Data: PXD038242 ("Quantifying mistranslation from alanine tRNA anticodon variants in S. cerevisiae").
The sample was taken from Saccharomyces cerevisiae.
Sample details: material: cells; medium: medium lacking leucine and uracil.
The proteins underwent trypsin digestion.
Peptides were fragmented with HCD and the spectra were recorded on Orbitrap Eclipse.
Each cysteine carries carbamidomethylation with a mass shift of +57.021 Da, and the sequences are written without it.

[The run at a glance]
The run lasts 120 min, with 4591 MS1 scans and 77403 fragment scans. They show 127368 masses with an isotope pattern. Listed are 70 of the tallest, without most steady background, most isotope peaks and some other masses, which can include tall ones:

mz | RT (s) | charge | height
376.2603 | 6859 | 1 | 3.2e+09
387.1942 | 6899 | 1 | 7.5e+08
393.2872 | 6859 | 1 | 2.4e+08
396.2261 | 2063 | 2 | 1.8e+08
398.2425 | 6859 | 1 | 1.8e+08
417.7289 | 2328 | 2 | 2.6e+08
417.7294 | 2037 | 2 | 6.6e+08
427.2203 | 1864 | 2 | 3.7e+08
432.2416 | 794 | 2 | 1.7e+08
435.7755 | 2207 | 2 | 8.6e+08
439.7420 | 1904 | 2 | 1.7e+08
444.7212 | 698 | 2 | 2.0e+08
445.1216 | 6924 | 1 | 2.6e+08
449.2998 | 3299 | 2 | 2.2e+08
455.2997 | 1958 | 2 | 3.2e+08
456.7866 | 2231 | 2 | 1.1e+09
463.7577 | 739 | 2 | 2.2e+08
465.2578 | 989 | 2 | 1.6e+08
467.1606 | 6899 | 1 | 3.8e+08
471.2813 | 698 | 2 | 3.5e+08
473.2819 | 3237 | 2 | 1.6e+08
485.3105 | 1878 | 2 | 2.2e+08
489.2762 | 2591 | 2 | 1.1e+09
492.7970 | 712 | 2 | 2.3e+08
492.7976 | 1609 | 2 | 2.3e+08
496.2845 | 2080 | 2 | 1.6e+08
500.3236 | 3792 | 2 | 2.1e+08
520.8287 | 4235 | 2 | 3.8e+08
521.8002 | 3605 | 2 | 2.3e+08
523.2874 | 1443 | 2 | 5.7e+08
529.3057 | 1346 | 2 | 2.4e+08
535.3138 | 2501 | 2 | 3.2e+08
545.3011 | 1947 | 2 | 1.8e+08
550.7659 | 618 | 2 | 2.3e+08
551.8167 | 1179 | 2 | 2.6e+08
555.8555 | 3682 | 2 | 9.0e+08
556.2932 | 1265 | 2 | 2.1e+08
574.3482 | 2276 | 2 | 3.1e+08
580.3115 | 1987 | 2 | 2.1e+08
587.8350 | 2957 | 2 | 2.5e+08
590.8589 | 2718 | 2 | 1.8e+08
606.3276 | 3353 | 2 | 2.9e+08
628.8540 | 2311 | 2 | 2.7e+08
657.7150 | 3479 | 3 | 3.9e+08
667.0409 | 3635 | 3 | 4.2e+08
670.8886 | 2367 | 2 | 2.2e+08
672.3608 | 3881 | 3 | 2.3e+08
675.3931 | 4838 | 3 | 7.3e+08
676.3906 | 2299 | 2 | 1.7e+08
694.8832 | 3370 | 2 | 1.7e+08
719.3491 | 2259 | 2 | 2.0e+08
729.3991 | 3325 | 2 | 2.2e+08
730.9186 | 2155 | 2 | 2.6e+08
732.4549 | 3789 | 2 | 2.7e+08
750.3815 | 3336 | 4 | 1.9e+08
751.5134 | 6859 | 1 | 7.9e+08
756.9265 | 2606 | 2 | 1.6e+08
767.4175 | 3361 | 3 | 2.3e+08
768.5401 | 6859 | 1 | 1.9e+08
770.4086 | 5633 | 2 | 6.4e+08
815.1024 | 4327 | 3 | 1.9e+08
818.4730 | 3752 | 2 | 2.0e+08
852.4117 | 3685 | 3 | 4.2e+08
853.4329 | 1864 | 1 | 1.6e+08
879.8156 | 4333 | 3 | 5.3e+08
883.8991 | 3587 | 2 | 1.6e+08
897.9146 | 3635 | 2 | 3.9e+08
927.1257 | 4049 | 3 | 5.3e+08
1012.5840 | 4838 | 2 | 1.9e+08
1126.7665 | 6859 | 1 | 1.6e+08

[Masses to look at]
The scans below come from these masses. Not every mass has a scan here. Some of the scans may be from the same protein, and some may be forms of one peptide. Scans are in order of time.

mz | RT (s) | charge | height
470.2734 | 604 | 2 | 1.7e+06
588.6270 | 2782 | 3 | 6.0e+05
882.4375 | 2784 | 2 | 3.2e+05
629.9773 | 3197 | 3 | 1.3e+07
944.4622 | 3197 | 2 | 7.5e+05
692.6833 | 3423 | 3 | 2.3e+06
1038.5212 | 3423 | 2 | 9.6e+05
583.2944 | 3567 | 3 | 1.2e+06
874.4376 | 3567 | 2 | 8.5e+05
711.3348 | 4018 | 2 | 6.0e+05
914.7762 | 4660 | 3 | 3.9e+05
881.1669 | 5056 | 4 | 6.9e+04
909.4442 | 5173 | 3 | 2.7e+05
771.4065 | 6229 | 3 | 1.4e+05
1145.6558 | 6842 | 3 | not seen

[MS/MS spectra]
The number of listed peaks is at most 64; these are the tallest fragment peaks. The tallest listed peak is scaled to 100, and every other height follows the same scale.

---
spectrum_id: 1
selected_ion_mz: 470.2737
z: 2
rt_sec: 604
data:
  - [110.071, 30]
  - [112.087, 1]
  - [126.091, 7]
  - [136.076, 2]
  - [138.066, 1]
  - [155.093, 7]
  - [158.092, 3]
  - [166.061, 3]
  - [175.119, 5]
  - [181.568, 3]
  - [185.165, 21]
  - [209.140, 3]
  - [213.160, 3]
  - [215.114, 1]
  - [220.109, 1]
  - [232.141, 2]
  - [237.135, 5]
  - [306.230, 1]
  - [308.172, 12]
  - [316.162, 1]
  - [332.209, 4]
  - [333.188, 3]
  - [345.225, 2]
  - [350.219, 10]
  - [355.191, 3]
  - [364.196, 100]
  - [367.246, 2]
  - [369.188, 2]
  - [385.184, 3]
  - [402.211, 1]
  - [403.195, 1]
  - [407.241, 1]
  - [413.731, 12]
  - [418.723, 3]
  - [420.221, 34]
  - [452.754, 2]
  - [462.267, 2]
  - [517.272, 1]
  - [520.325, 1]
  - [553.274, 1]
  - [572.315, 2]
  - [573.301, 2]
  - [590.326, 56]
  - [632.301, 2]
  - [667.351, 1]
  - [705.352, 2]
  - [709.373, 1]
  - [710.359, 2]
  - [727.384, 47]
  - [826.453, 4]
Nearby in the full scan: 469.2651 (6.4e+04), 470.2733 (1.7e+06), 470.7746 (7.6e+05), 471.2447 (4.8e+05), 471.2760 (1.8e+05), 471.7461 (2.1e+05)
Peptide: LVHK(+42.01)STGR
Reliability: confident, 99%
Protein: Dolichyl-phosphate-mannose--protein mannosyltransferase 2 (PMT2, P31382)
Ions assigned:
m/z 175.119: y(1)
m/z 232.141: y(2)
m/z 333.188: y(3)
m/z 420.221: y(4)
m/z 590.326: y(5)
m/z 727.384: y(6)
m/z 364.196: y(6)²⁺
m/z 826.453: y(7)
m/z 413.731: y(7)²⁺
m/z 213.160: b(2)
m/z 350.219: b(3)
m/z 520.325: b(4)
m/z 158.092: y(1)-NH3
m/z 215.114: y(2)-NH3
m/z 316.162: y(3)-NH3
m/z 402.211: y(4)-H2O
m/z 403.195: y(4)-NH3
m/z 572.315: y(5)-H2O
m/z 573.301: y(5)-NH3
m/z 709.373: y(6)-H2O
m/z 710.359: y(6)-NH3
m/z 355.191: y(6)-H2O²⁺
m/z 332.209: b(3)-H2O
m/z 185.165: a(2)
m/z 209.140: internal VH-CO
m/z 237.135: internal VH
m/z 308.172: internal HK(+42.01)
m/z 407.241: internal VHK(+42.01)
m/z 110.071: imm(H)
m/z 112.087: imm(R-NH3)
m/z 126.091: imm(K(ac)-NH3)

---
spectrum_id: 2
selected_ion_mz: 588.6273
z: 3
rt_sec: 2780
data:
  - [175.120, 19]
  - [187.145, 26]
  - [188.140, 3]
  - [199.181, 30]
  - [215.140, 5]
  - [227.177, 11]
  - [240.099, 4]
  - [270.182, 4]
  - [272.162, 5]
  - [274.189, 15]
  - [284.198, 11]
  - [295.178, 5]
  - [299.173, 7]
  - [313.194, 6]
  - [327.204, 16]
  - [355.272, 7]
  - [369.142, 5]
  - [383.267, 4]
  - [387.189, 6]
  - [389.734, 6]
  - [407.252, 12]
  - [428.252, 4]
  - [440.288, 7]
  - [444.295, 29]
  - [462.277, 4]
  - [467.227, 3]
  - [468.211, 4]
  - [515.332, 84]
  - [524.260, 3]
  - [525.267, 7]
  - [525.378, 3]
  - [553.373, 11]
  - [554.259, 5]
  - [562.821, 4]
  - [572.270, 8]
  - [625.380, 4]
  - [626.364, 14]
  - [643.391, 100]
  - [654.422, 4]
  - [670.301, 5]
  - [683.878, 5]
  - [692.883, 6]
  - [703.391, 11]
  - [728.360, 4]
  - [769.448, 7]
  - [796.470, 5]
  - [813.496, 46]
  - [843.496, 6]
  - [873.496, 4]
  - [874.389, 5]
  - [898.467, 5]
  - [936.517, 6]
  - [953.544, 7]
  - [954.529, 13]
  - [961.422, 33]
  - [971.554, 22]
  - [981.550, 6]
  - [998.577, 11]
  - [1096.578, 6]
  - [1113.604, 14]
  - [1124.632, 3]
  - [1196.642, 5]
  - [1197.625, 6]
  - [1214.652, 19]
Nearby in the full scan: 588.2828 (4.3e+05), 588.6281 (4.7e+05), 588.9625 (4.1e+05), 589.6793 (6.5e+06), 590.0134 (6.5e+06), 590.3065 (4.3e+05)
Peptide: QQEVVCM(+15.99)K(+42.01)NPFK(+42.01)R
Reliability: possible, 40%
Protein: Dolichyl-phosphate-mannose--protein mannosyltransferase 2 (PMT2, P31382), if the peptide is right
Ions assigned:
m/z 175.120: y(1)
m/z 295.178: y(4)²⁺
m/z 703.391: y(5)
m/z 873.496: y(6)
m/z 240.099: b(2)-NH3
m/z 369.142: b(3)-NH3
m/z 467.227: b(4)-H2O
m/z 468.211: b(4)-NH3

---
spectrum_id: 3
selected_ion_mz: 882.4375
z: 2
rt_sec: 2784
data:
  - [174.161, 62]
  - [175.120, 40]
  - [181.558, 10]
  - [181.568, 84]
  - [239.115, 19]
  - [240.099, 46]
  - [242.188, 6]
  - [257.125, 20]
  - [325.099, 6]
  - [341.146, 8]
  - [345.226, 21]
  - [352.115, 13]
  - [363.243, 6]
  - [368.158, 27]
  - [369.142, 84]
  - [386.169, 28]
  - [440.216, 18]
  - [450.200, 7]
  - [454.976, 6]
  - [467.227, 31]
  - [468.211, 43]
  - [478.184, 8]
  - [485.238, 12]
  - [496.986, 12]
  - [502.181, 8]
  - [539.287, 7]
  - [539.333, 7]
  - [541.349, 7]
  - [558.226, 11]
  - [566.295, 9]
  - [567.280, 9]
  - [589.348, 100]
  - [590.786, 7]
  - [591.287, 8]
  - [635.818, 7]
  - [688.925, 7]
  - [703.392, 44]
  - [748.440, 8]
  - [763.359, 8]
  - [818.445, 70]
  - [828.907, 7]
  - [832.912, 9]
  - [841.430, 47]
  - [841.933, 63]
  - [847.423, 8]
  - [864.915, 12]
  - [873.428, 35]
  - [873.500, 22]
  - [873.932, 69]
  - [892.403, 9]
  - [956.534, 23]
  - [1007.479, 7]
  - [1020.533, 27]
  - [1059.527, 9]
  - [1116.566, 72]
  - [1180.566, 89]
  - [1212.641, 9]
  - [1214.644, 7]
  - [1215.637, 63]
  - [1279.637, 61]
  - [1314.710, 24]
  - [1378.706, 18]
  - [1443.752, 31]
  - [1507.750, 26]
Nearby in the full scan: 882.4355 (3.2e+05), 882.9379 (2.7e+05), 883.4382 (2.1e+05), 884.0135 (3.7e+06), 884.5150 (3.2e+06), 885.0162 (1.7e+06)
Peptide: QQEVVCM(+15.99)K(+42.01)NPFK(+42.01)R
Reliability: probable, 90%
Protein: Dolichyl-phosphate-mannose--protein mannosyltransferase 2 (PMT2, P31382)
Ions assigned:
m/z 175.120: y(1)
m/z 345.226: y(2)
m/z 589.348: y(4)
m/z 703.392: y(5)
m/z 873.500: y(6)
m/z 1020.533: y(7)
m/z 1180.566: y(8)
m/z 590.786: y(8)²⁺
m/z 1279.637: y(9)
m/z 1378.706: y(10)
m/z 1507.750: y(11)
m/z 257.125: b(2)
m/z 386.169: b(3)
m/z 485.238: b(4)
m/z 956.534: y(7)-CH4SO
m/z 1116.566: y(8)-CH4SO
m/z 1215.637: y(9)-CH4SO
m/z 1314.710: y(10)-CH4SO
m/z 1443.752: y(11)-CH4SO
m/z 239.115: b(2)-H2O
m/z 240.099: b(2)-NH3
m/z 368.158: b(3)-H2O
m/z 369.142: b(3)-NH3
m/z 467.227: b(4)-H2O
m/z 468.211: b(4)-NH3
m/z 566.295: b(5)-H2O
m/z 567.280: b(5)-NH3
m/z 873.428: precursor-H2O²⁺
m/z 478.184: internal CM(+15.99)K(+42.01)
m/z 591.287: y(8)²⁺ M+1
m/z 873.932: precursor-H2O²⁺ M+1

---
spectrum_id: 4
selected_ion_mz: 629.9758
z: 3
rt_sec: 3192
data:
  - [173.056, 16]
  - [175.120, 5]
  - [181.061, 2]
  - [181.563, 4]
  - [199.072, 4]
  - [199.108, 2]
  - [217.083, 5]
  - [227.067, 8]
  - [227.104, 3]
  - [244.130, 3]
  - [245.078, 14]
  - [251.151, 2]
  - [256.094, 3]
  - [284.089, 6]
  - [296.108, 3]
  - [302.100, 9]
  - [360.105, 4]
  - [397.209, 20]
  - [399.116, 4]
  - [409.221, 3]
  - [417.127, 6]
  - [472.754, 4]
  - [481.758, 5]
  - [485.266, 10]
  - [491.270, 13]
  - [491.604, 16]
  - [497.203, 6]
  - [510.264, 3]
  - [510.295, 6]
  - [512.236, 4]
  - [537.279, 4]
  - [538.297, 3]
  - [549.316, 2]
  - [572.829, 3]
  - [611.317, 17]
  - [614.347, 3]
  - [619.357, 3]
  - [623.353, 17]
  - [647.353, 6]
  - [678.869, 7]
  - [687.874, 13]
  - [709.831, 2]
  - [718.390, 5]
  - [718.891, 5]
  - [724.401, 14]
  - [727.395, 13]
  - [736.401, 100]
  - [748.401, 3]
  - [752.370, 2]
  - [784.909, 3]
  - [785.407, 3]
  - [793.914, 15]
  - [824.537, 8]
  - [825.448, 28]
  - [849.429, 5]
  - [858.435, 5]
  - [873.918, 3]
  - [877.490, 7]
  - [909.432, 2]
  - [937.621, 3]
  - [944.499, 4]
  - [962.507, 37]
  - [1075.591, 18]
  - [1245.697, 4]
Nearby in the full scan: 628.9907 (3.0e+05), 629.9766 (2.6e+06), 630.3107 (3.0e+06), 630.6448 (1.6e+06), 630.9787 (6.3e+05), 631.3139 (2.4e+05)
Peptide: GDEDPEK(+42.01)LHTLTTSFR
Reliability: confident, 99%
Protein: Dolichyl-phosphate-mannose--protein mannosyltransferase 2 (PMT2, P31382)
Ions assigned:
m/z 175.120: y(1)
m/z 409.221: y(3)
m/z 510.264: y(4)
m/z 611.317: y(5)
m/z 724.401: y(6)
m/z 825.448: y(7)
m/z 962.507: y(8)
m/z 481.758: y(8)²⁺
m/z 1075.591: y(9)
m/z 538.297: y(9)²⁺
m/z 1245.697: y(10)
m/z 623.353: y(10)²⁺
m/z 687.874: y(11)²⁺
m/z 736.401: y(12)²⁺
m/z 793.914: y(13)²⁺
m/z 858.435: y(14)²⁺
m/z 173.056: b(2)
m/z 302.100: b(3)
m/z 417.127: b(4)
m/z 944.499: y(8)-H2O
m/z 472.754: y(8)-H2O²⁺
m/z 614.347: y(10)-H2O²⁺
m/z 678.869: y(11)-H2O²⁺
m/z 727.395: y(12)-H2O²⁺
m/z 784.909: y(13)-H2O²⁺
m/z 785.407: y(13)-NH3²⁺
m/z 849.429: y(14)-H2O²⁺
m/z 284.089: b(3)-H2O
m/z 399.116: b(4)-H2O
m/z 199.108: internal PE-CO
m/z 217.083: internal DE-CO
m/z 227.067: internal DE-H2O
m/z 227.104: internal PE
m/z 245.078: internal DE
m/z 251.151: internal LH
m/z 360.105: internal DED
m/z 397.209: internal PEK(+42.01)
m/z 510.295: internal PEK(+42.01)L
m/z 512.236: internal DPEK(+42.01)
m/z 647.353: internal PEK(+42.01)LH
m/z 748.401: internal PEK(+42.01)LHT

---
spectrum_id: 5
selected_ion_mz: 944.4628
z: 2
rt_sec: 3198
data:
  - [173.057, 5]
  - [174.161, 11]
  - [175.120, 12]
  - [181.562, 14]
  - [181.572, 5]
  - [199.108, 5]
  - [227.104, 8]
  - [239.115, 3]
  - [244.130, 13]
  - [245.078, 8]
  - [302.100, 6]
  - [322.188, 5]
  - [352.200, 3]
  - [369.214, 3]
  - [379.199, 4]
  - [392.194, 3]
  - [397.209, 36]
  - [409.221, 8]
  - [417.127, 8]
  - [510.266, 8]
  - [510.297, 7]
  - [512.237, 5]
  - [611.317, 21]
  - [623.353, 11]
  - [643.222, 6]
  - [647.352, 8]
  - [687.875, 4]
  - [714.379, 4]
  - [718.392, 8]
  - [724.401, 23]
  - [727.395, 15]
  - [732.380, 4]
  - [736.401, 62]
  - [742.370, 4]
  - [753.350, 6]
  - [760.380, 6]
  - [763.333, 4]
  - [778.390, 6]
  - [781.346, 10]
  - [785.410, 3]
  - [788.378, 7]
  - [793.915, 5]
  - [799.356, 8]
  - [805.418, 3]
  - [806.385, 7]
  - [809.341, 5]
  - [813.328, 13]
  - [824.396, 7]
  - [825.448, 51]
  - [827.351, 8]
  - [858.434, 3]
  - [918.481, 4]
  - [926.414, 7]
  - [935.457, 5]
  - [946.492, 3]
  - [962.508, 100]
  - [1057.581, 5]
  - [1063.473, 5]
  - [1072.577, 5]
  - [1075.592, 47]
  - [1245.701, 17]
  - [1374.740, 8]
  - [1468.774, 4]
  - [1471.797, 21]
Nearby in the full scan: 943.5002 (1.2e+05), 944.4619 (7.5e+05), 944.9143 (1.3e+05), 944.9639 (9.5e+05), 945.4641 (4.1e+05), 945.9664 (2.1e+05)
Same neutral mass as scan 4, at another charge and at about the same time. Recurring here: scan 4's y(8), y(9), y(10), y(10)²⁺, y(11)²⁺, y(12)²⁺, y(13)²⁺ and y(14)²⁺.
Peptide: GDEDPEK(+42.01)LHTLTTSFR
Reliability: confident, 99%
Protein: Dolichyl-phosphate-mannose--protein mannosyltransferase 2 (PMT2, P31382)
Ions assigned:
m/z 175.120: y(1)
m/z 322.188: y(2)
m/z 409.221: y(3)
m/z 510.266: y(4)
m/z 611.317: y(5)
m/z 724.401: y(6)
m/z 825.448: y(7)
m/z 962.508: y(8)
m/z 1075.592: y(9)
m/z 1245.701: y(10)
m/z 623.353: y(10)²⁺
m/z 1374.740: y(11)
m/z 687.875: y(11)²⁺
m/z 1471.797: y(12)
m/z 736.401: y(12)²⁺
m/z 793.915: y(13)²⁺
m/z 858.434: y(14)²⁺
m/z 173.057: b(2)
m/z 302.100: b(3)
m/z 417.127: b(4)
m/z 643.222: b(6)
m/z 813.328: b(7)
m/z 926.414: b(8)
m/z 1063.473: b(9)
m/z 392.194: y(3)-NH3
m/z 1057.581: y(9)-H2O
m/z 727.395: y(12)-H2O²⁺
m/z 935.457: precursor-H2O²⁺
m/z 199.108: internal PE-CO
m/z 227.104: internal PE
m/z 239.115: internal HT
m/z 245.078: internal DE
m/z 352.200: internal LHT
m/z 379.199: internal PEK(+42.01)-H2O
m/z 397.209: internal PEK(+42.01)
m/z 510.297: internal PEK(+42.01)L
m/z 512.237: internal DPEK(+42.01)
m/z 647.352: internal PEK(+42.01)LH

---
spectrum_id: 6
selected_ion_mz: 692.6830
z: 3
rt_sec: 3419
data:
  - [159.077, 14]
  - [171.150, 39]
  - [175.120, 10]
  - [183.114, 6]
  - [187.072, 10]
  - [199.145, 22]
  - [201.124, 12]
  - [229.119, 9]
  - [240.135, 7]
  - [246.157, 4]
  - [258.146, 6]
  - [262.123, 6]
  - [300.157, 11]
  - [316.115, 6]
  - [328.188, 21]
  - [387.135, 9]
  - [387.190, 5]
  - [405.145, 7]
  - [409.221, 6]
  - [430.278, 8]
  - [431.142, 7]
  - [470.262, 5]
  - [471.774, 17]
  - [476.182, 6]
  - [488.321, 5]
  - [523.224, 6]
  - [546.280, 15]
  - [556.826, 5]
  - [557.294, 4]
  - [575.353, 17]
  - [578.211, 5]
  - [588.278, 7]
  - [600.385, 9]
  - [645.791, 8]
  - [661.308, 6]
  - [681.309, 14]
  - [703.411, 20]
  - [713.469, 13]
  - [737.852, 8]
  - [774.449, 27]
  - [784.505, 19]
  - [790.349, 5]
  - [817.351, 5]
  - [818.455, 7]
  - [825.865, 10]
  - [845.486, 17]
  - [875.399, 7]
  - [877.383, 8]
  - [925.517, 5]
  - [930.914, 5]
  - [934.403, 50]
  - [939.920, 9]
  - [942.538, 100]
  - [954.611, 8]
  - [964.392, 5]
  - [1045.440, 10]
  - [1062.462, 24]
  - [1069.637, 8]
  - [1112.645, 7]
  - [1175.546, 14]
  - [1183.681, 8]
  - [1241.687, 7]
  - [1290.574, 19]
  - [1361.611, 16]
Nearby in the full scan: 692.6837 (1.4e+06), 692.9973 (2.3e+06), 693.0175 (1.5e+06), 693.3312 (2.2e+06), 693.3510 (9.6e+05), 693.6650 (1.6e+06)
Peptide: DAEDFSK(+42.01)EK(+42.01)PAAQSSLLR
Reliability: probable, 90%
Protein: Dolichyl-phosphate-mannose--protein mannosyltransferase 2 (PMT2, P31382)
Ions assigned:
m/z 175.120: y(1)
m/z 488.321: y(4)
m/z 575.353: y(5)
m/z 703.411: y(6)
m/z 774.449: y(7)
m/z 845.486: y(8)
m/z 942.538: y(9)
m/z 471.774: y(9)²⁺
m/z 1112.645: y(10)
m/z 556.826: y(10)²⁺
m/z 1241.687: y(11)
m/z 187.072: b(2)
m/z 316.115: b(3)
m/z 431.142: b(4)
m/z 578.211: b(5)
m/z 964.392: b(8)
m/z 925.517: y(9)-NH3
m/z 159.077: a(2)
m/z 240.135: internal PAA
m/z 387.190: internal SK(+42.01)E
m/z 470.262: internal K(+42.01)EK(+42.01)
m/z 557.294: internal SK(+42.01)EK(+42.01)

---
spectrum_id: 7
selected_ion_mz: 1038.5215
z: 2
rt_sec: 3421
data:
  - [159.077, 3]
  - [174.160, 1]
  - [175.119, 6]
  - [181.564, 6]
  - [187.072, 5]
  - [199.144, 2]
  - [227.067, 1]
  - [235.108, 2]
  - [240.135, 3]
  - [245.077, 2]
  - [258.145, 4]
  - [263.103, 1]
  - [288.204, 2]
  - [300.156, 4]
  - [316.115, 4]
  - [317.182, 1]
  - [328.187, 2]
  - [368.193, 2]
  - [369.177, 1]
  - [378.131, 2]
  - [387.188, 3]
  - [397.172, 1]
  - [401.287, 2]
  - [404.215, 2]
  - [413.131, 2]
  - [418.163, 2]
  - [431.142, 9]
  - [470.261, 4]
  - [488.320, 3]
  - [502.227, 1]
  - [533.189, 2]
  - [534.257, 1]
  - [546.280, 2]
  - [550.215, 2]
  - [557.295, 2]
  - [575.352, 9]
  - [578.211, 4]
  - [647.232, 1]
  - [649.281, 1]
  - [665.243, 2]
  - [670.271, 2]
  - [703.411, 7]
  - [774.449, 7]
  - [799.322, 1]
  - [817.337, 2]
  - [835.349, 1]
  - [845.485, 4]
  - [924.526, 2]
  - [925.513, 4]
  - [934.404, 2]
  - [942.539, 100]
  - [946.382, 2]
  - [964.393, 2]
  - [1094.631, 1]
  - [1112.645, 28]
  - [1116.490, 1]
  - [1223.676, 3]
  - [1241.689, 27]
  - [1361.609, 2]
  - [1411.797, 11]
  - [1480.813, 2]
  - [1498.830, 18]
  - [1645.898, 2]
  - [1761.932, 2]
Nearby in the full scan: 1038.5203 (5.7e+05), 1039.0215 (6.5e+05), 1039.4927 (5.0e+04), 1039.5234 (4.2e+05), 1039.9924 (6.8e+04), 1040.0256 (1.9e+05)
The same neutral mass as scan 6, in a different charge state and at about the same time. Shared peaks include that scan's y(4), y(5), y(6), y(7), y(8), y(9), y(10) and y(11).
Peptide: DAEDFSK(+42.01)EK(+42.01)PAAQSSLLR
Reliability: probable, 90%
Protein: Dolichyl-phosphate-mannose--protein mannosyltransferase 2 (PMT2, P31382)
Ions assigned:
m/z 175.119: y(1)
m/z 288.204: y(2)
m/z 401.287: y(3)
m/z 488.320: y(4)
m/z 575.352: y(5)
m/z 703.411: y(6)
m/z 774.449: y(7)
m/z 845.485: y(8)
m/z 942.539: y(9)
m/z 1112.645: y(10)
m/z 1241.689: y(11)
m/z 1411.797: y(12)
m/z 1498.830: y(13)
m/z 1645.898: y(14)
m/z 187.072: b(2)
m/z 316.115: b(3)
m/z 431.142: b(4)
m/z 578.211: b(5)
m/z 665.243: b(6)
m/z 835.349: b(7)
m/z 964.393: b(8)
m/z 924.526: y(9)-H2O
m/z 925.513: y(9)-NH3
m/z 1094.631: y(10)-H2O
m/z 1223.676: y(11)-H2O
m/z 1480.813: y(13)-H2O
m/z 413.131: b(4)-H2O
m/z 647.232: b(6)-H2O
m/z 817.337: b(7)-H2O
m/z 946.382: b(8)-H2O
m/z 1116.490: b(9)-H2O
m/z 159.077: a(2)
m/z 550.215: a(5)
m/z 227.067: internal ED-H2O
m/z 235.108: internal FS
m/z 240.135: internal PAA
m/z 245.077: internal ED
m/z 258.145: internal SK(+42.01)
m/z 263.103: internal DF
m/z 300.156: internal K(+42.01)E
m/z 368.193: internal PAAQ
m/z 369.177: internal SK(+42.01)E-H2O
m/z 387.188: internal SK(+42.01)E
m/z 470.261: internal K(+42.01)EK(+42.01)
m/z 534.257: internal FSK(+42.01)E
m/z 557.295: internal SK(+42.01)EK(+42.01)

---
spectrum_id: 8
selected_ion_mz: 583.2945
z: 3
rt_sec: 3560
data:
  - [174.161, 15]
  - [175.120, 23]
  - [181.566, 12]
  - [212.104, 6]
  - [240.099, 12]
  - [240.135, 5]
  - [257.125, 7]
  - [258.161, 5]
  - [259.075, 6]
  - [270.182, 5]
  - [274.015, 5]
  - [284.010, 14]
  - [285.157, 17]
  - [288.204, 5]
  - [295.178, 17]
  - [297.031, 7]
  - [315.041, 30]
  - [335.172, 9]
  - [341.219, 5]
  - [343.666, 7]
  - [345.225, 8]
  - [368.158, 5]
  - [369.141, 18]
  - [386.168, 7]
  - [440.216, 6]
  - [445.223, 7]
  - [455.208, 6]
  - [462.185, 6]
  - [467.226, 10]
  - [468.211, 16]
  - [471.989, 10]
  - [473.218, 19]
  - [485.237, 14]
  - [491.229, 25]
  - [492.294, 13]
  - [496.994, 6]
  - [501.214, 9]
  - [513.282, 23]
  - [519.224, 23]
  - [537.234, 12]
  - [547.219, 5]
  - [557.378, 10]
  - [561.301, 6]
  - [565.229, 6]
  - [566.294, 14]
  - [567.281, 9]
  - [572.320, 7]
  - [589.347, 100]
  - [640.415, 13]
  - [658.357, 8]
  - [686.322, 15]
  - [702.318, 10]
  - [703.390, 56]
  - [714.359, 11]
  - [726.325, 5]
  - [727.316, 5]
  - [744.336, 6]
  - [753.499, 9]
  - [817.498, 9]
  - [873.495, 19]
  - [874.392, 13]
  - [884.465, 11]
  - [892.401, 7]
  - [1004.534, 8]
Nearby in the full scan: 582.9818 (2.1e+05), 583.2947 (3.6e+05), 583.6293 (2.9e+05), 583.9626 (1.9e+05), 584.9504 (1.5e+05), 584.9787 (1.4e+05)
Compared with scan 3, the neutral mass is about 16.00 Da lighter. Recurring here: that scan's b(2), b(3), b(4), y(1), y(2), y(4), y(5) and y(6). Moved by the same mass: scan 3's y(7) to 1004.534.
Peptide: QQEVVCMK(+42.01)NPFK(+42.01)R
Reliability: probable, 90%
Protein: Dolichyl-phosphate-mannose--protein mannosyltransferase 2 (PMT2, P31382)
Ions assigned:
m/z 175.120: y(1)
m/z 345.225: y(2)
m/z 492.294: y(3)
m/z 589.347: y(4)
m/z 295.178: y(4)²⁺
m/z 703.390: y(5)
m/z 873.495: y(6)
m/z 1004.534: y(7)
m/z 257.125: b(2)
m/z 386.168: b(3)
m/z 485.237: b(4)
m/z 744.336: b(6)
m/z 572.320: y(4)-NH3
m/z 240.099: b(2)-NH3
m/z 368.158: b(3)-H2O
m/z 369.141: b(3)-NH3
m/z 467.226: b(4)-H2O
m/z 468.211: b(4)-NH3
m/z 566.294: b(5)-H2O
m/z 567.281: b(5)-NH3
m/z 726.325: b(6)-H2O
m/z 727.316: b(6)-NH3
m/z 212.104: internal NP
m/z 285.157: internal K(+42.01)N
m/z 462.185: internal CMK(+42.01)

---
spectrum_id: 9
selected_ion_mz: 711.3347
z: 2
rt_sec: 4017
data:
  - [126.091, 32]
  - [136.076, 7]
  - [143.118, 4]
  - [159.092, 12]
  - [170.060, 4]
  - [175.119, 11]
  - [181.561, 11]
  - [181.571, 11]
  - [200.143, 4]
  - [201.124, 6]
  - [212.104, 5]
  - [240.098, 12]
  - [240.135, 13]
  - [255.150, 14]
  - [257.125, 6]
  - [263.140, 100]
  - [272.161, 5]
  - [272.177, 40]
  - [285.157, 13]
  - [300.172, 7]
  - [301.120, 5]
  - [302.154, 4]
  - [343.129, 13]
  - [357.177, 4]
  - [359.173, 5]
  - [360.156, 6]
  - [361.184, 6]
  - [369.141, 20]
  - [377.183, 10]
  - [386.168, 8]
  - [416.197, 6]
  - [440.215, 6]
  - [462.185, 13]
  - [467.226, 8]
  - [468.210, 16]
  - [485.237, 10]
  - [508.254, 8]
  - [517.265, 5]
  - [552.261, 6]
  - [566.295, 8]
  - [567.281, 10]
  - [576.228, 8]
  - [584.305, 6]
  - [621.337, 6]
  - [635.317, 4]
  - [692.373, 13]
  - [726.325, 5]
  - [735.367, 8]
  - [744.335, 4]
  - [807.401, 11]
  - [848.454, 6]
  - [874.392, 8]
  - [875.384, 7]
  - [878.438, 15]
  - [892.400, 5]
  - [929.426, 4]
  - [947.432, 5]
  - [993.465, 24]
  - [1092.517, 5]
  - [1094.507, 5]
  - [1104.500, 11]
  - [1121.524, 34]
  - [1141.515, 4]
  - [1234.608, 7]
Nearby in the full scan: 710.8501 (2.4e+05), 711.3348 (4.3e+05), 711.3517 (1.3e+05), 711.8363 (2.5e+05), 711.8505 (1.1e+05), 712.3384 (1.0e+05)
Compared with scan 8, this peptide measures about 326.21 Da lighter. Shared peaks include scan 8's b(2), b(3), b(4) and b(6). Shifted by that mass: scan 8's y(4) to 263.140 (y(2) here), y(5) to 377.183 (y(3) here).
Peptide: QQEVVCMK(+42.01)NPF
Reliability: confident, 99%
Protein: Dolichyl-phosphate-mannose--protein mannosyltransferase 2 (PMT2, P31382)
Ions assigned:
m/z 263.140: y(2)
m/z 377.183: y(3)
m/z 257.125: b(2)
m/z 386.168: b(3)
m/z 485.237: b(4)
m/z 584.305: b(5)
m/z 744.335: b(6)
m/z 875.384: b(7)
m/z 359.173: y(3)-H2O
m/z 360.156: y(3)-NH3
m/z 240.098: b(2)-NH3
m/z 369.141: b(3)-NH3
m/z 467.226: b(4)-H2O
m/z 468.210: b(4)-NH3
m/z 566.295: b(5)-H2O
m/z 567.281: b(5)-NH3
m/z 726.325: b(6)-H2O
m/z 1141.515: b(9)-H2O
m/z 357.177: internal QEV
m/z 416.197: internal MK(+42.01)N
m/z 462.185: internal CMK(+42.01)
m/z 576.228: internal CMK(+42.01)N
m/z 126.091: imm(K(ac)-NH3)
m/z 143.118: imm(K(ac))

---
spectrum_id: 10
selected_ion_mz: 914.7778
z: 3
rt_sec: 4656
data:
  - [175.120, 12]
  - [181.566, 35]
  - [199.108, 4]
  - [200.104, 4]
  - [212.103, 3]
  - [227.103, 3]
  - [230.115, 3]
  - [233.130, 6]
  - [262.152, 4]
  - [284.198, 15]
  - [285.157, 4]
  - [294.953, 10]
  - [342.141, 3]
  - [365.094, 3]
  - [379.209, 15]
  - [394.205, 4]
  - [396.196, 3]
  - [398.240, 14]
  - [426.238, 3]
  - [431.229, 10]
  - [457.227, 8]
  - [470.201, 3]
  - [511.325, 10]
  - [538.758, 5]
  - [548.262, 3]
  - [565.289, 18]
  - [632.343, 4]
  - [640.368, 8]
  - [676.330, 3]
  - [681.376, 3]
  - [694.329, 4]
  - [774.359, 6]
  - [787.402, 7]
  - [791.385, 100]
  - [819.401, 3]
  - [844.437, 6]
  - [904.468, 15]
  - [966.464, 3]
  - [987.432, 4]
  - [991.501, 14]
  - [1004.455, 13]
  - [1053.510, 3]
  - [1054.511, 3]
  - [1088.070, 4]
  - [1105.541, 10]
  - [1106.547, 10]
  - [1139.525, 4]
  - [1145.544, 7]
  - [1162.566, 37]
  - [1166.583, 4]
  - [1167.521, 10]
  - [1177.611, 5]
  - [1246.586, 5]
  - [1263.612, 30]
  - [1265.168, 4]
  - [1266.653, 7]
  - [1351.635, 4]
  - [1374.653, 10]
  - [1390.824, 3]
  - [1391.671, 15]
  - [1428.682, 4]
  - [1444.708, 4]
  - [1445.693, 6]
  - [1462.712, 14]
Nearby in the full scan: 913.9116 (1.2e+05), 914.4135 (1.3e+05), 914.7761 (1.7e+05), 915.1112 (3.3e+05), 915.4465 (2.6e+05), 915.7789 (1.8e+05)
Peptide: IK(+42.01)NLEM(+15.99)GCYLAQTGNSLPEWGFR
Reliability: confident, 98%
Protein: Dolichyl-phosphate-mannose--protein mannosyltransferase 2 (PMT2, P31382)
Ions assigned:
m/z 175.120: y(1)
m/z 379.209: y(3)
m/z 565.289: y(4)
m/z 694.329: y(5)
m/z 791.385: y(6)
m/z 396.196: y(6)²⁺
m/z 904.468: y(7)
m/z 991.501: y(8)
m/z 1105.541: y(9)
m/z 1162.566: y(10)
m/z 1263.612: y(11)
m/z 1391.671: y(12)
m/z 1462.712: y(13)
m/z 284.198: b(2)
m/z 398.240: b(3)
m/z 511.325: b(4)
m/z 640.368: b(5)
m/z 787.402: b(6)
m/z 394.205: b(6)²⁺
m/z 1004.455: b(8)
m/z 1167.521: b(9)
m/z 1351.635: b(11)
m/z 676.330: b(11)²⁺
m/z 548.262: y(4)-NH3
m/z 774.359: y(6)-NH3
m/z 1145.544: y(10)-NH3
m/z 1246.586: y(11)-NH3
m/z 1374.653: y(12)-NH3
m/z 1444.708: y(13)-H2O
m/z 1445.693: y(13)-NH3
m/z 987.432: b(8)-NH3
m/z 1139.525: a(9)
m/z 199.108: internal PE-CO
m/z 200.104: internal AQ
m/z 212.103: internal QT-H2O
m/z 227.103: internal PE
m/z 230.115: internal QT
m/z 285.157: internal K(+42.01)N
m/z 365.094: internal M(+15.99)GC
m/z 470.201: internal PEWG
m/z 1106.547: y(9) M+1

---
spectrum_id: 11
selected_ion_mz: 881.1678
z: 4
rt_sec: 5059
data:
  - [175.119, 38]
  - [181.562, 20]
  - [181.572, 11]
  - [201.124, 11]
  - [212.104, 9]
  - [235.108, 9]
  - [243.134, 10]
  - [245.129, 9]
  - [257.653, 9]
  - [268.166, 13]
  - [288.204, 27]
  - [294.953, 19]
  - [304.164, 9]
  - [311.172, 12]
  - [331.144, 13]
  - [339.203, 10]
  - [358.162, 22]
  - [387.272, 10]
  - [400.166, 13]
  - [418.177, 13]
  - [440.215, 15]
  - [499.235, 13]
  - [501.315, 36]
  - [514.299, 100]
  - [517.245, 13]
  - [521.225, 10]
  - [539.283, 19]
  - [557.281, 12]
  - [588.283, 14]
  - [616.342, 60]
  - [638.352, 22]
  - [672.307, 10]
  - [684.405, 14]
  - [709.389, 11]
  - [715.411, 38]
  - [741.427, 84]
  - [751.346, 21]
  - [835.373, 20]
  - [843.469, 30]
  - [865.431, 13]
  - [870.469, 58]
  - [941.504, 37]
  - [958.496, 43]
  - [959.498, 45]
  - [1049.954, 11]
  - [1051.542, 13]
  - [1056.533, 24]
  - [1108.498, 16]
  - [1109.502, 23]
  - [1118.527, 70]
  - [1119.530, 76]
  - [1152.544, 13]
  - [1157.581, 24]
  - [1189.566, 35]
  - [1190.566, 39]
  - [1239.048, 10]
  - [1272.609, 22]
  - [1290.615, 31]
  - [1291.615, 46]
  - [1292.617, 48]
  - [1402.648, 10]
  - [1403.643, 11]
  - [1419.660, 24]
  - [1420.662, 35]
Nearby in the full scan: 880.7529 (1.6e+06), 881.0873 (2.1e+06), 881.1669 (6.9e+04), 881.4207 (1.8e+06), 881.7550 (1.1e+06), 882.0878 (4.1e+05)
Peptide: unknown
Part of the spectrum fits: VACSVAYLEDIETACDQVDNVIR (3+), giving y(1) 175.119, y(2) 288.204, b(3) 331.144, y(3) 387.272, b(4) 418.177, y(4) 501.315, b(5) 517.245, b(6) 588.283, y(5) 616.342, y(6) 715.411, b(7) 751.346, y(7) 843.469, y(8) 958.496, b(10) 1108.498, y(9) 1118.527, y(10) 1189.566, y(11) 1290.615, y(12) 1419.660

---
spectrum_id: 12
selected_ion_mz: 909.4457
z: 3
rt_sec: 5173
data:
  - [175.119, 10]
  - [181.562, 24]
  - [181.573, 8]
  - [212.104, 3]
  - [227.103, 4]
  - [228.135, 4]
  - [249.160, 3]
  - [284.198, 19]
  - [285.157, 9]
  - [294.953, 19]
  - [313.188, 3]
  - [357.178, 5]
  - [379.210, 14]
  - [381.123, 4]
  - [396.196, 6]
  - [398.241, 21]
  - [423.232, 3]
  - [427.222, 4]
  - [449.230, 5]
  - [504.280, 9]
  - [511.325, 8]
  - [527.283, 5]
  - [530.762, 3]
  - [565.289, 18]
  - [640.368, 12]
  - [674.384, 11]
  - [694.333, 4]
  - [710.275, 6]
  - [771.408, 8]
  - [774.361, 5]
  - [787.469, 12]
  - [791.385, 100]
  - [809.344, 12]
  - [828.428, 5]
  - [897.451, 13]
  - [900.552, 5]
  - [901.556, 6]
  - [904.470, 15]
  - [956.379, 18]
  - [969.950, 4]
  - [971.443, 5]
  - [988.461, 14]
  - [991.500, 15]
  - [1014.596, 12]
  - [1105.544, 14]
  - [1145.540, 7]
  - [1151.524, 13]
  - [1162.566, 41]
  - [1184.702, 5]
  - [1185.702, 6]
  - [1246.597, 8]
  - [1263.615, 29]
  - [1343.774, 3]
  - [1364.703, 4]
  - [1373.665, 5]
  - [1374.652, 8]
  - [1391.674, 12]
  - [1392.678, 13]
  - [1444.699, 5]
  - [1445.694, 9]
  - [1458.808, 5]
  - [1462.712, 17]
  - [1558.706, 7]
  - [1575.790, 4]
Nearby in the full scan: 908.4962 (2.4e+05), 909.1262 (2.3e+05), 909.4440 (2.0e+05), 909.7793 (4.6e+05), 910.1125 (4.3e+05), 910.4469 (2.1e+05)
Compared with scan 10, this peptide measures about 16.00 Da lighter. Recurring here: scan 10's y(6)²⁺, y(7), y(8), y(9), y(10), y(11), y(12) and y(13). Moved by the same mass: that scan's b(6) to 771.408, b(8) to 988.461, b(9) to 1151.524.
Peptide: IK(+42.01)NLEMGCYLAQTGNSLPEWGFR
Reliability: confident, 99%
Protein: Dolichyl-phosphate-mannose--protein mannosyltransferase 2 (PMT2, P31382)
Ions assigned:
m/z 175.119: y(1)
m/z 379.210: y(3)
m/z 565.289: y(4)
m/z 694.333: y(5)
m/z 791.385: y(6)
m/z 396.196: y(6)²⁺
m/z 904.470: y(7)
m/z 991.500: y(8)
m/z 1105.544: y(9)
m/z 1162.566: y(10)
m/z 1263.615: y(11)
m/z 1391.674: y(12)
m/z 1462.712: y(13)
m/z 1575.790: y(14)
m/z 284.198: b(2)
m/z 398.241: b(3)
m/z 511.325: b(4)
m/z 640.368: b(5)
m/z 771.408: b(6)
m/z 828.428: b(7)
m/z 988.461: b(8)
m/z 1151.524: b(9)
m/z 774.361: y(6)-NH3
m/z 1145.540: y(10)-NH3
m/z 1373.665: y(12)-H2O
m/z 1374.652: y(12)-NH3
m/z 1444.699: y(13)-H2O
m/z 969.950: y(17)-NH3²⁺
m/z 971.443: b(8)-NH3
m/z 1246.597: b(10)-H2O
m/z 1445.694: b(12)-H2O
m/z 227.103: internal PE
m/z 228.135: internal NL
m/z 285.157: internal K(+42.01)N
m/z 313.188: internal LAQ
m/z 357.178: internal NLE
m/z 381.123: internal GCY
m/z 427.222: internal SLPE
m/z 527.283: internal K(+42.01)NLE
m/z 1392.678: y(12) M+1

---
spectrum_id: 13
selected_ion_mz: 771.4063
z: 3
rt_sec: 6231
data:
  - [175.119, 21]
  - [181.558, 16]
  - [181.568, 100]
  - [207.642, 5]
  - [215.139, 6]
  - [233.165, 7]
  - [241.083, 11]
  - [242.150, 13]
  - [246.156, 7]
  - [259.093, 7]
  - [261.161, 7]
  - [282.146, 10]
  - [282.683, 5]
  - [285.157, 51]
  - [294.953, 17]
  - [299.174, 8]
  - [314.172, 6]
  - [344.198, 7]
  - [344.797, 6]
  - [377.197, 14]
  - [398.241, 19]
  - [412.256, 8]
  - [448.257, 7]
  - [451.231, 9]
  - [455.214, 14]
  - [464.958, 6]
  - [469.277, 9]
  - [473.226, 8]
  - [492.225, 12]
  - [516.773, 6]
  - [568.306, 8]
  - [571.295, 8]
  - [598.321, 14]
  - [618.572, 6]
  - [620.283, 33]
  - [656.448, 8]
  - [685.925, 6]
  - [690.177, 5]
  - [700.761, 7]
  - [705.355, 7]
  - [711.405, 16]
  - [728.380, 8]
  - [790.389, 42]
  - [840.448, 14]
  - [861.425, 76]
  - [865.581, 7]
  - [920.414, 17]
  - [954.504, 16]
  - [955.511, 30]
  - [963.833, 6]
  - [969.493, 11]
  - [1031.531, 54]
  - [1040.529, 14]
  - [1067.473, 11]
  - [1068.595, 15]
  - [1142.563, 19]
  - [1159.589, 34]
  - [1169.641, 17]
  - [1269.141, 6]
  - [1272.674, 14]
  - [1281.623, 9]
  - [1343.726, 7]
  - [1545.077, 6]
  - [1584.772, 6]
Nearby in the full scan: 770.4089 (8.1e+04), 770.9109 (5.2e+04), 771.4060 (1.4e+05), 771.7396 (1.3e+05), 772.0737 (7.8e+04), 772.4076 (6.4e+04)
Peptide: unassigned

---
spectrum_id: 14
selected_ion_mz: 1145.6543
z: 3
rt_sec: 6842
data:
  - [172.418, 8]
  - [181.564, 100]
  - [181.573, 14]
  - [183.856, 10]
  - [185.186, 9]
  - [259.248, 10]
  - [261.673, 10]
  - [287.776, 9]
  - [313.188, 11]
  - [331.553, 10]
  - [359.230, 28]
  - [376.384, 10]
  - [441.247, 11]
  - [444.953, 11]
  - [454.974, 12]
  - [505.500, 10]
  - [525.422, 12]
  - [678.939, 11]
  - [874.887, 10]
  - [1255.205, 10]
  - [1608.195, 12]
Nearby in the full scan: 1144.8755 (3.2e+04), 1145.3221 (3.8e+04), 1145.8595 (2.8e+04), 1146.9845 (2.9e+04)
Peptide: not identified

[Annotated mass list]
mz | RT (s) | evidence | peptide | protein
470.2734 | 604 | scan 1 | LVHK(+42.01)STGR | PMT2
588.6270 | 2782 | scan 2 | QQEVVCM(+15.99)K(+42.01)NPFK(+42.01)R (only a guess) | PMT2, if the peptide is right
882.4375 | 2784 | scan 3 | QQEVVCM(+15.99)K(+42.01)NPFK(+42.01)R | PMT2
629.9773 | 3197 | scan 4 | GDEDPEK(+42.01)LHTLTTSFR | PMT2
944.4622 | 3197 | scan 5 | GDEDPEK(+42.01)LHTLTTSFR | PMT2
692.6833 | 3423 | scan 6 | DAEDFSK(+42.01)EK(+42.01)PAAQSSLLR | PMT2
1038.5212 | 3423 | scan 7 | DAEDFSK(+42.01)EK(+42.01)PAAQSSLLR | PMT2
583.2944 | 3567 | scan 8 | QQEVVCMK(+42.01)NPFK(+42.01)R | PMT2
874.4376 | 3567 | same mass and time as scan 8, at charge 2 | QQEVVCMK(+42.01)NPFK(+42.01)R | PMT2
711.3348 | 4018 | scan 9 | QQEVVCMK(+42.01)NPF | PMT2
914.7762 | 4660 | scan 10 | IK(+42.01)NLEM(+15.99)GCYLAQTGNSLPEWGFR | PMT2
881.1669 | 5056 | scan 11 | unknown | -
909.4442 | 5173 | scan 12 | IK(+42.01)NLEMGCYLAQTGNSLPEWGFR | PMT2
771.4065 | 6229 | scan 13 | unknown | -
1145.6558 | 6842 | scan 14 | unknown | -

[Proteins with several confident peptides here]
- Scans 1, 3, 4, 5, 6, 7, 8, 9, 10 and 12: 6 peptides of Dolichyl-phosphate-mannose--protein mannosyltransferase 2 (PMT2, P31382). These scans cover residues 44-61, 418-425 and 467-518 of its 759 residues. Scan 2 may belong here too.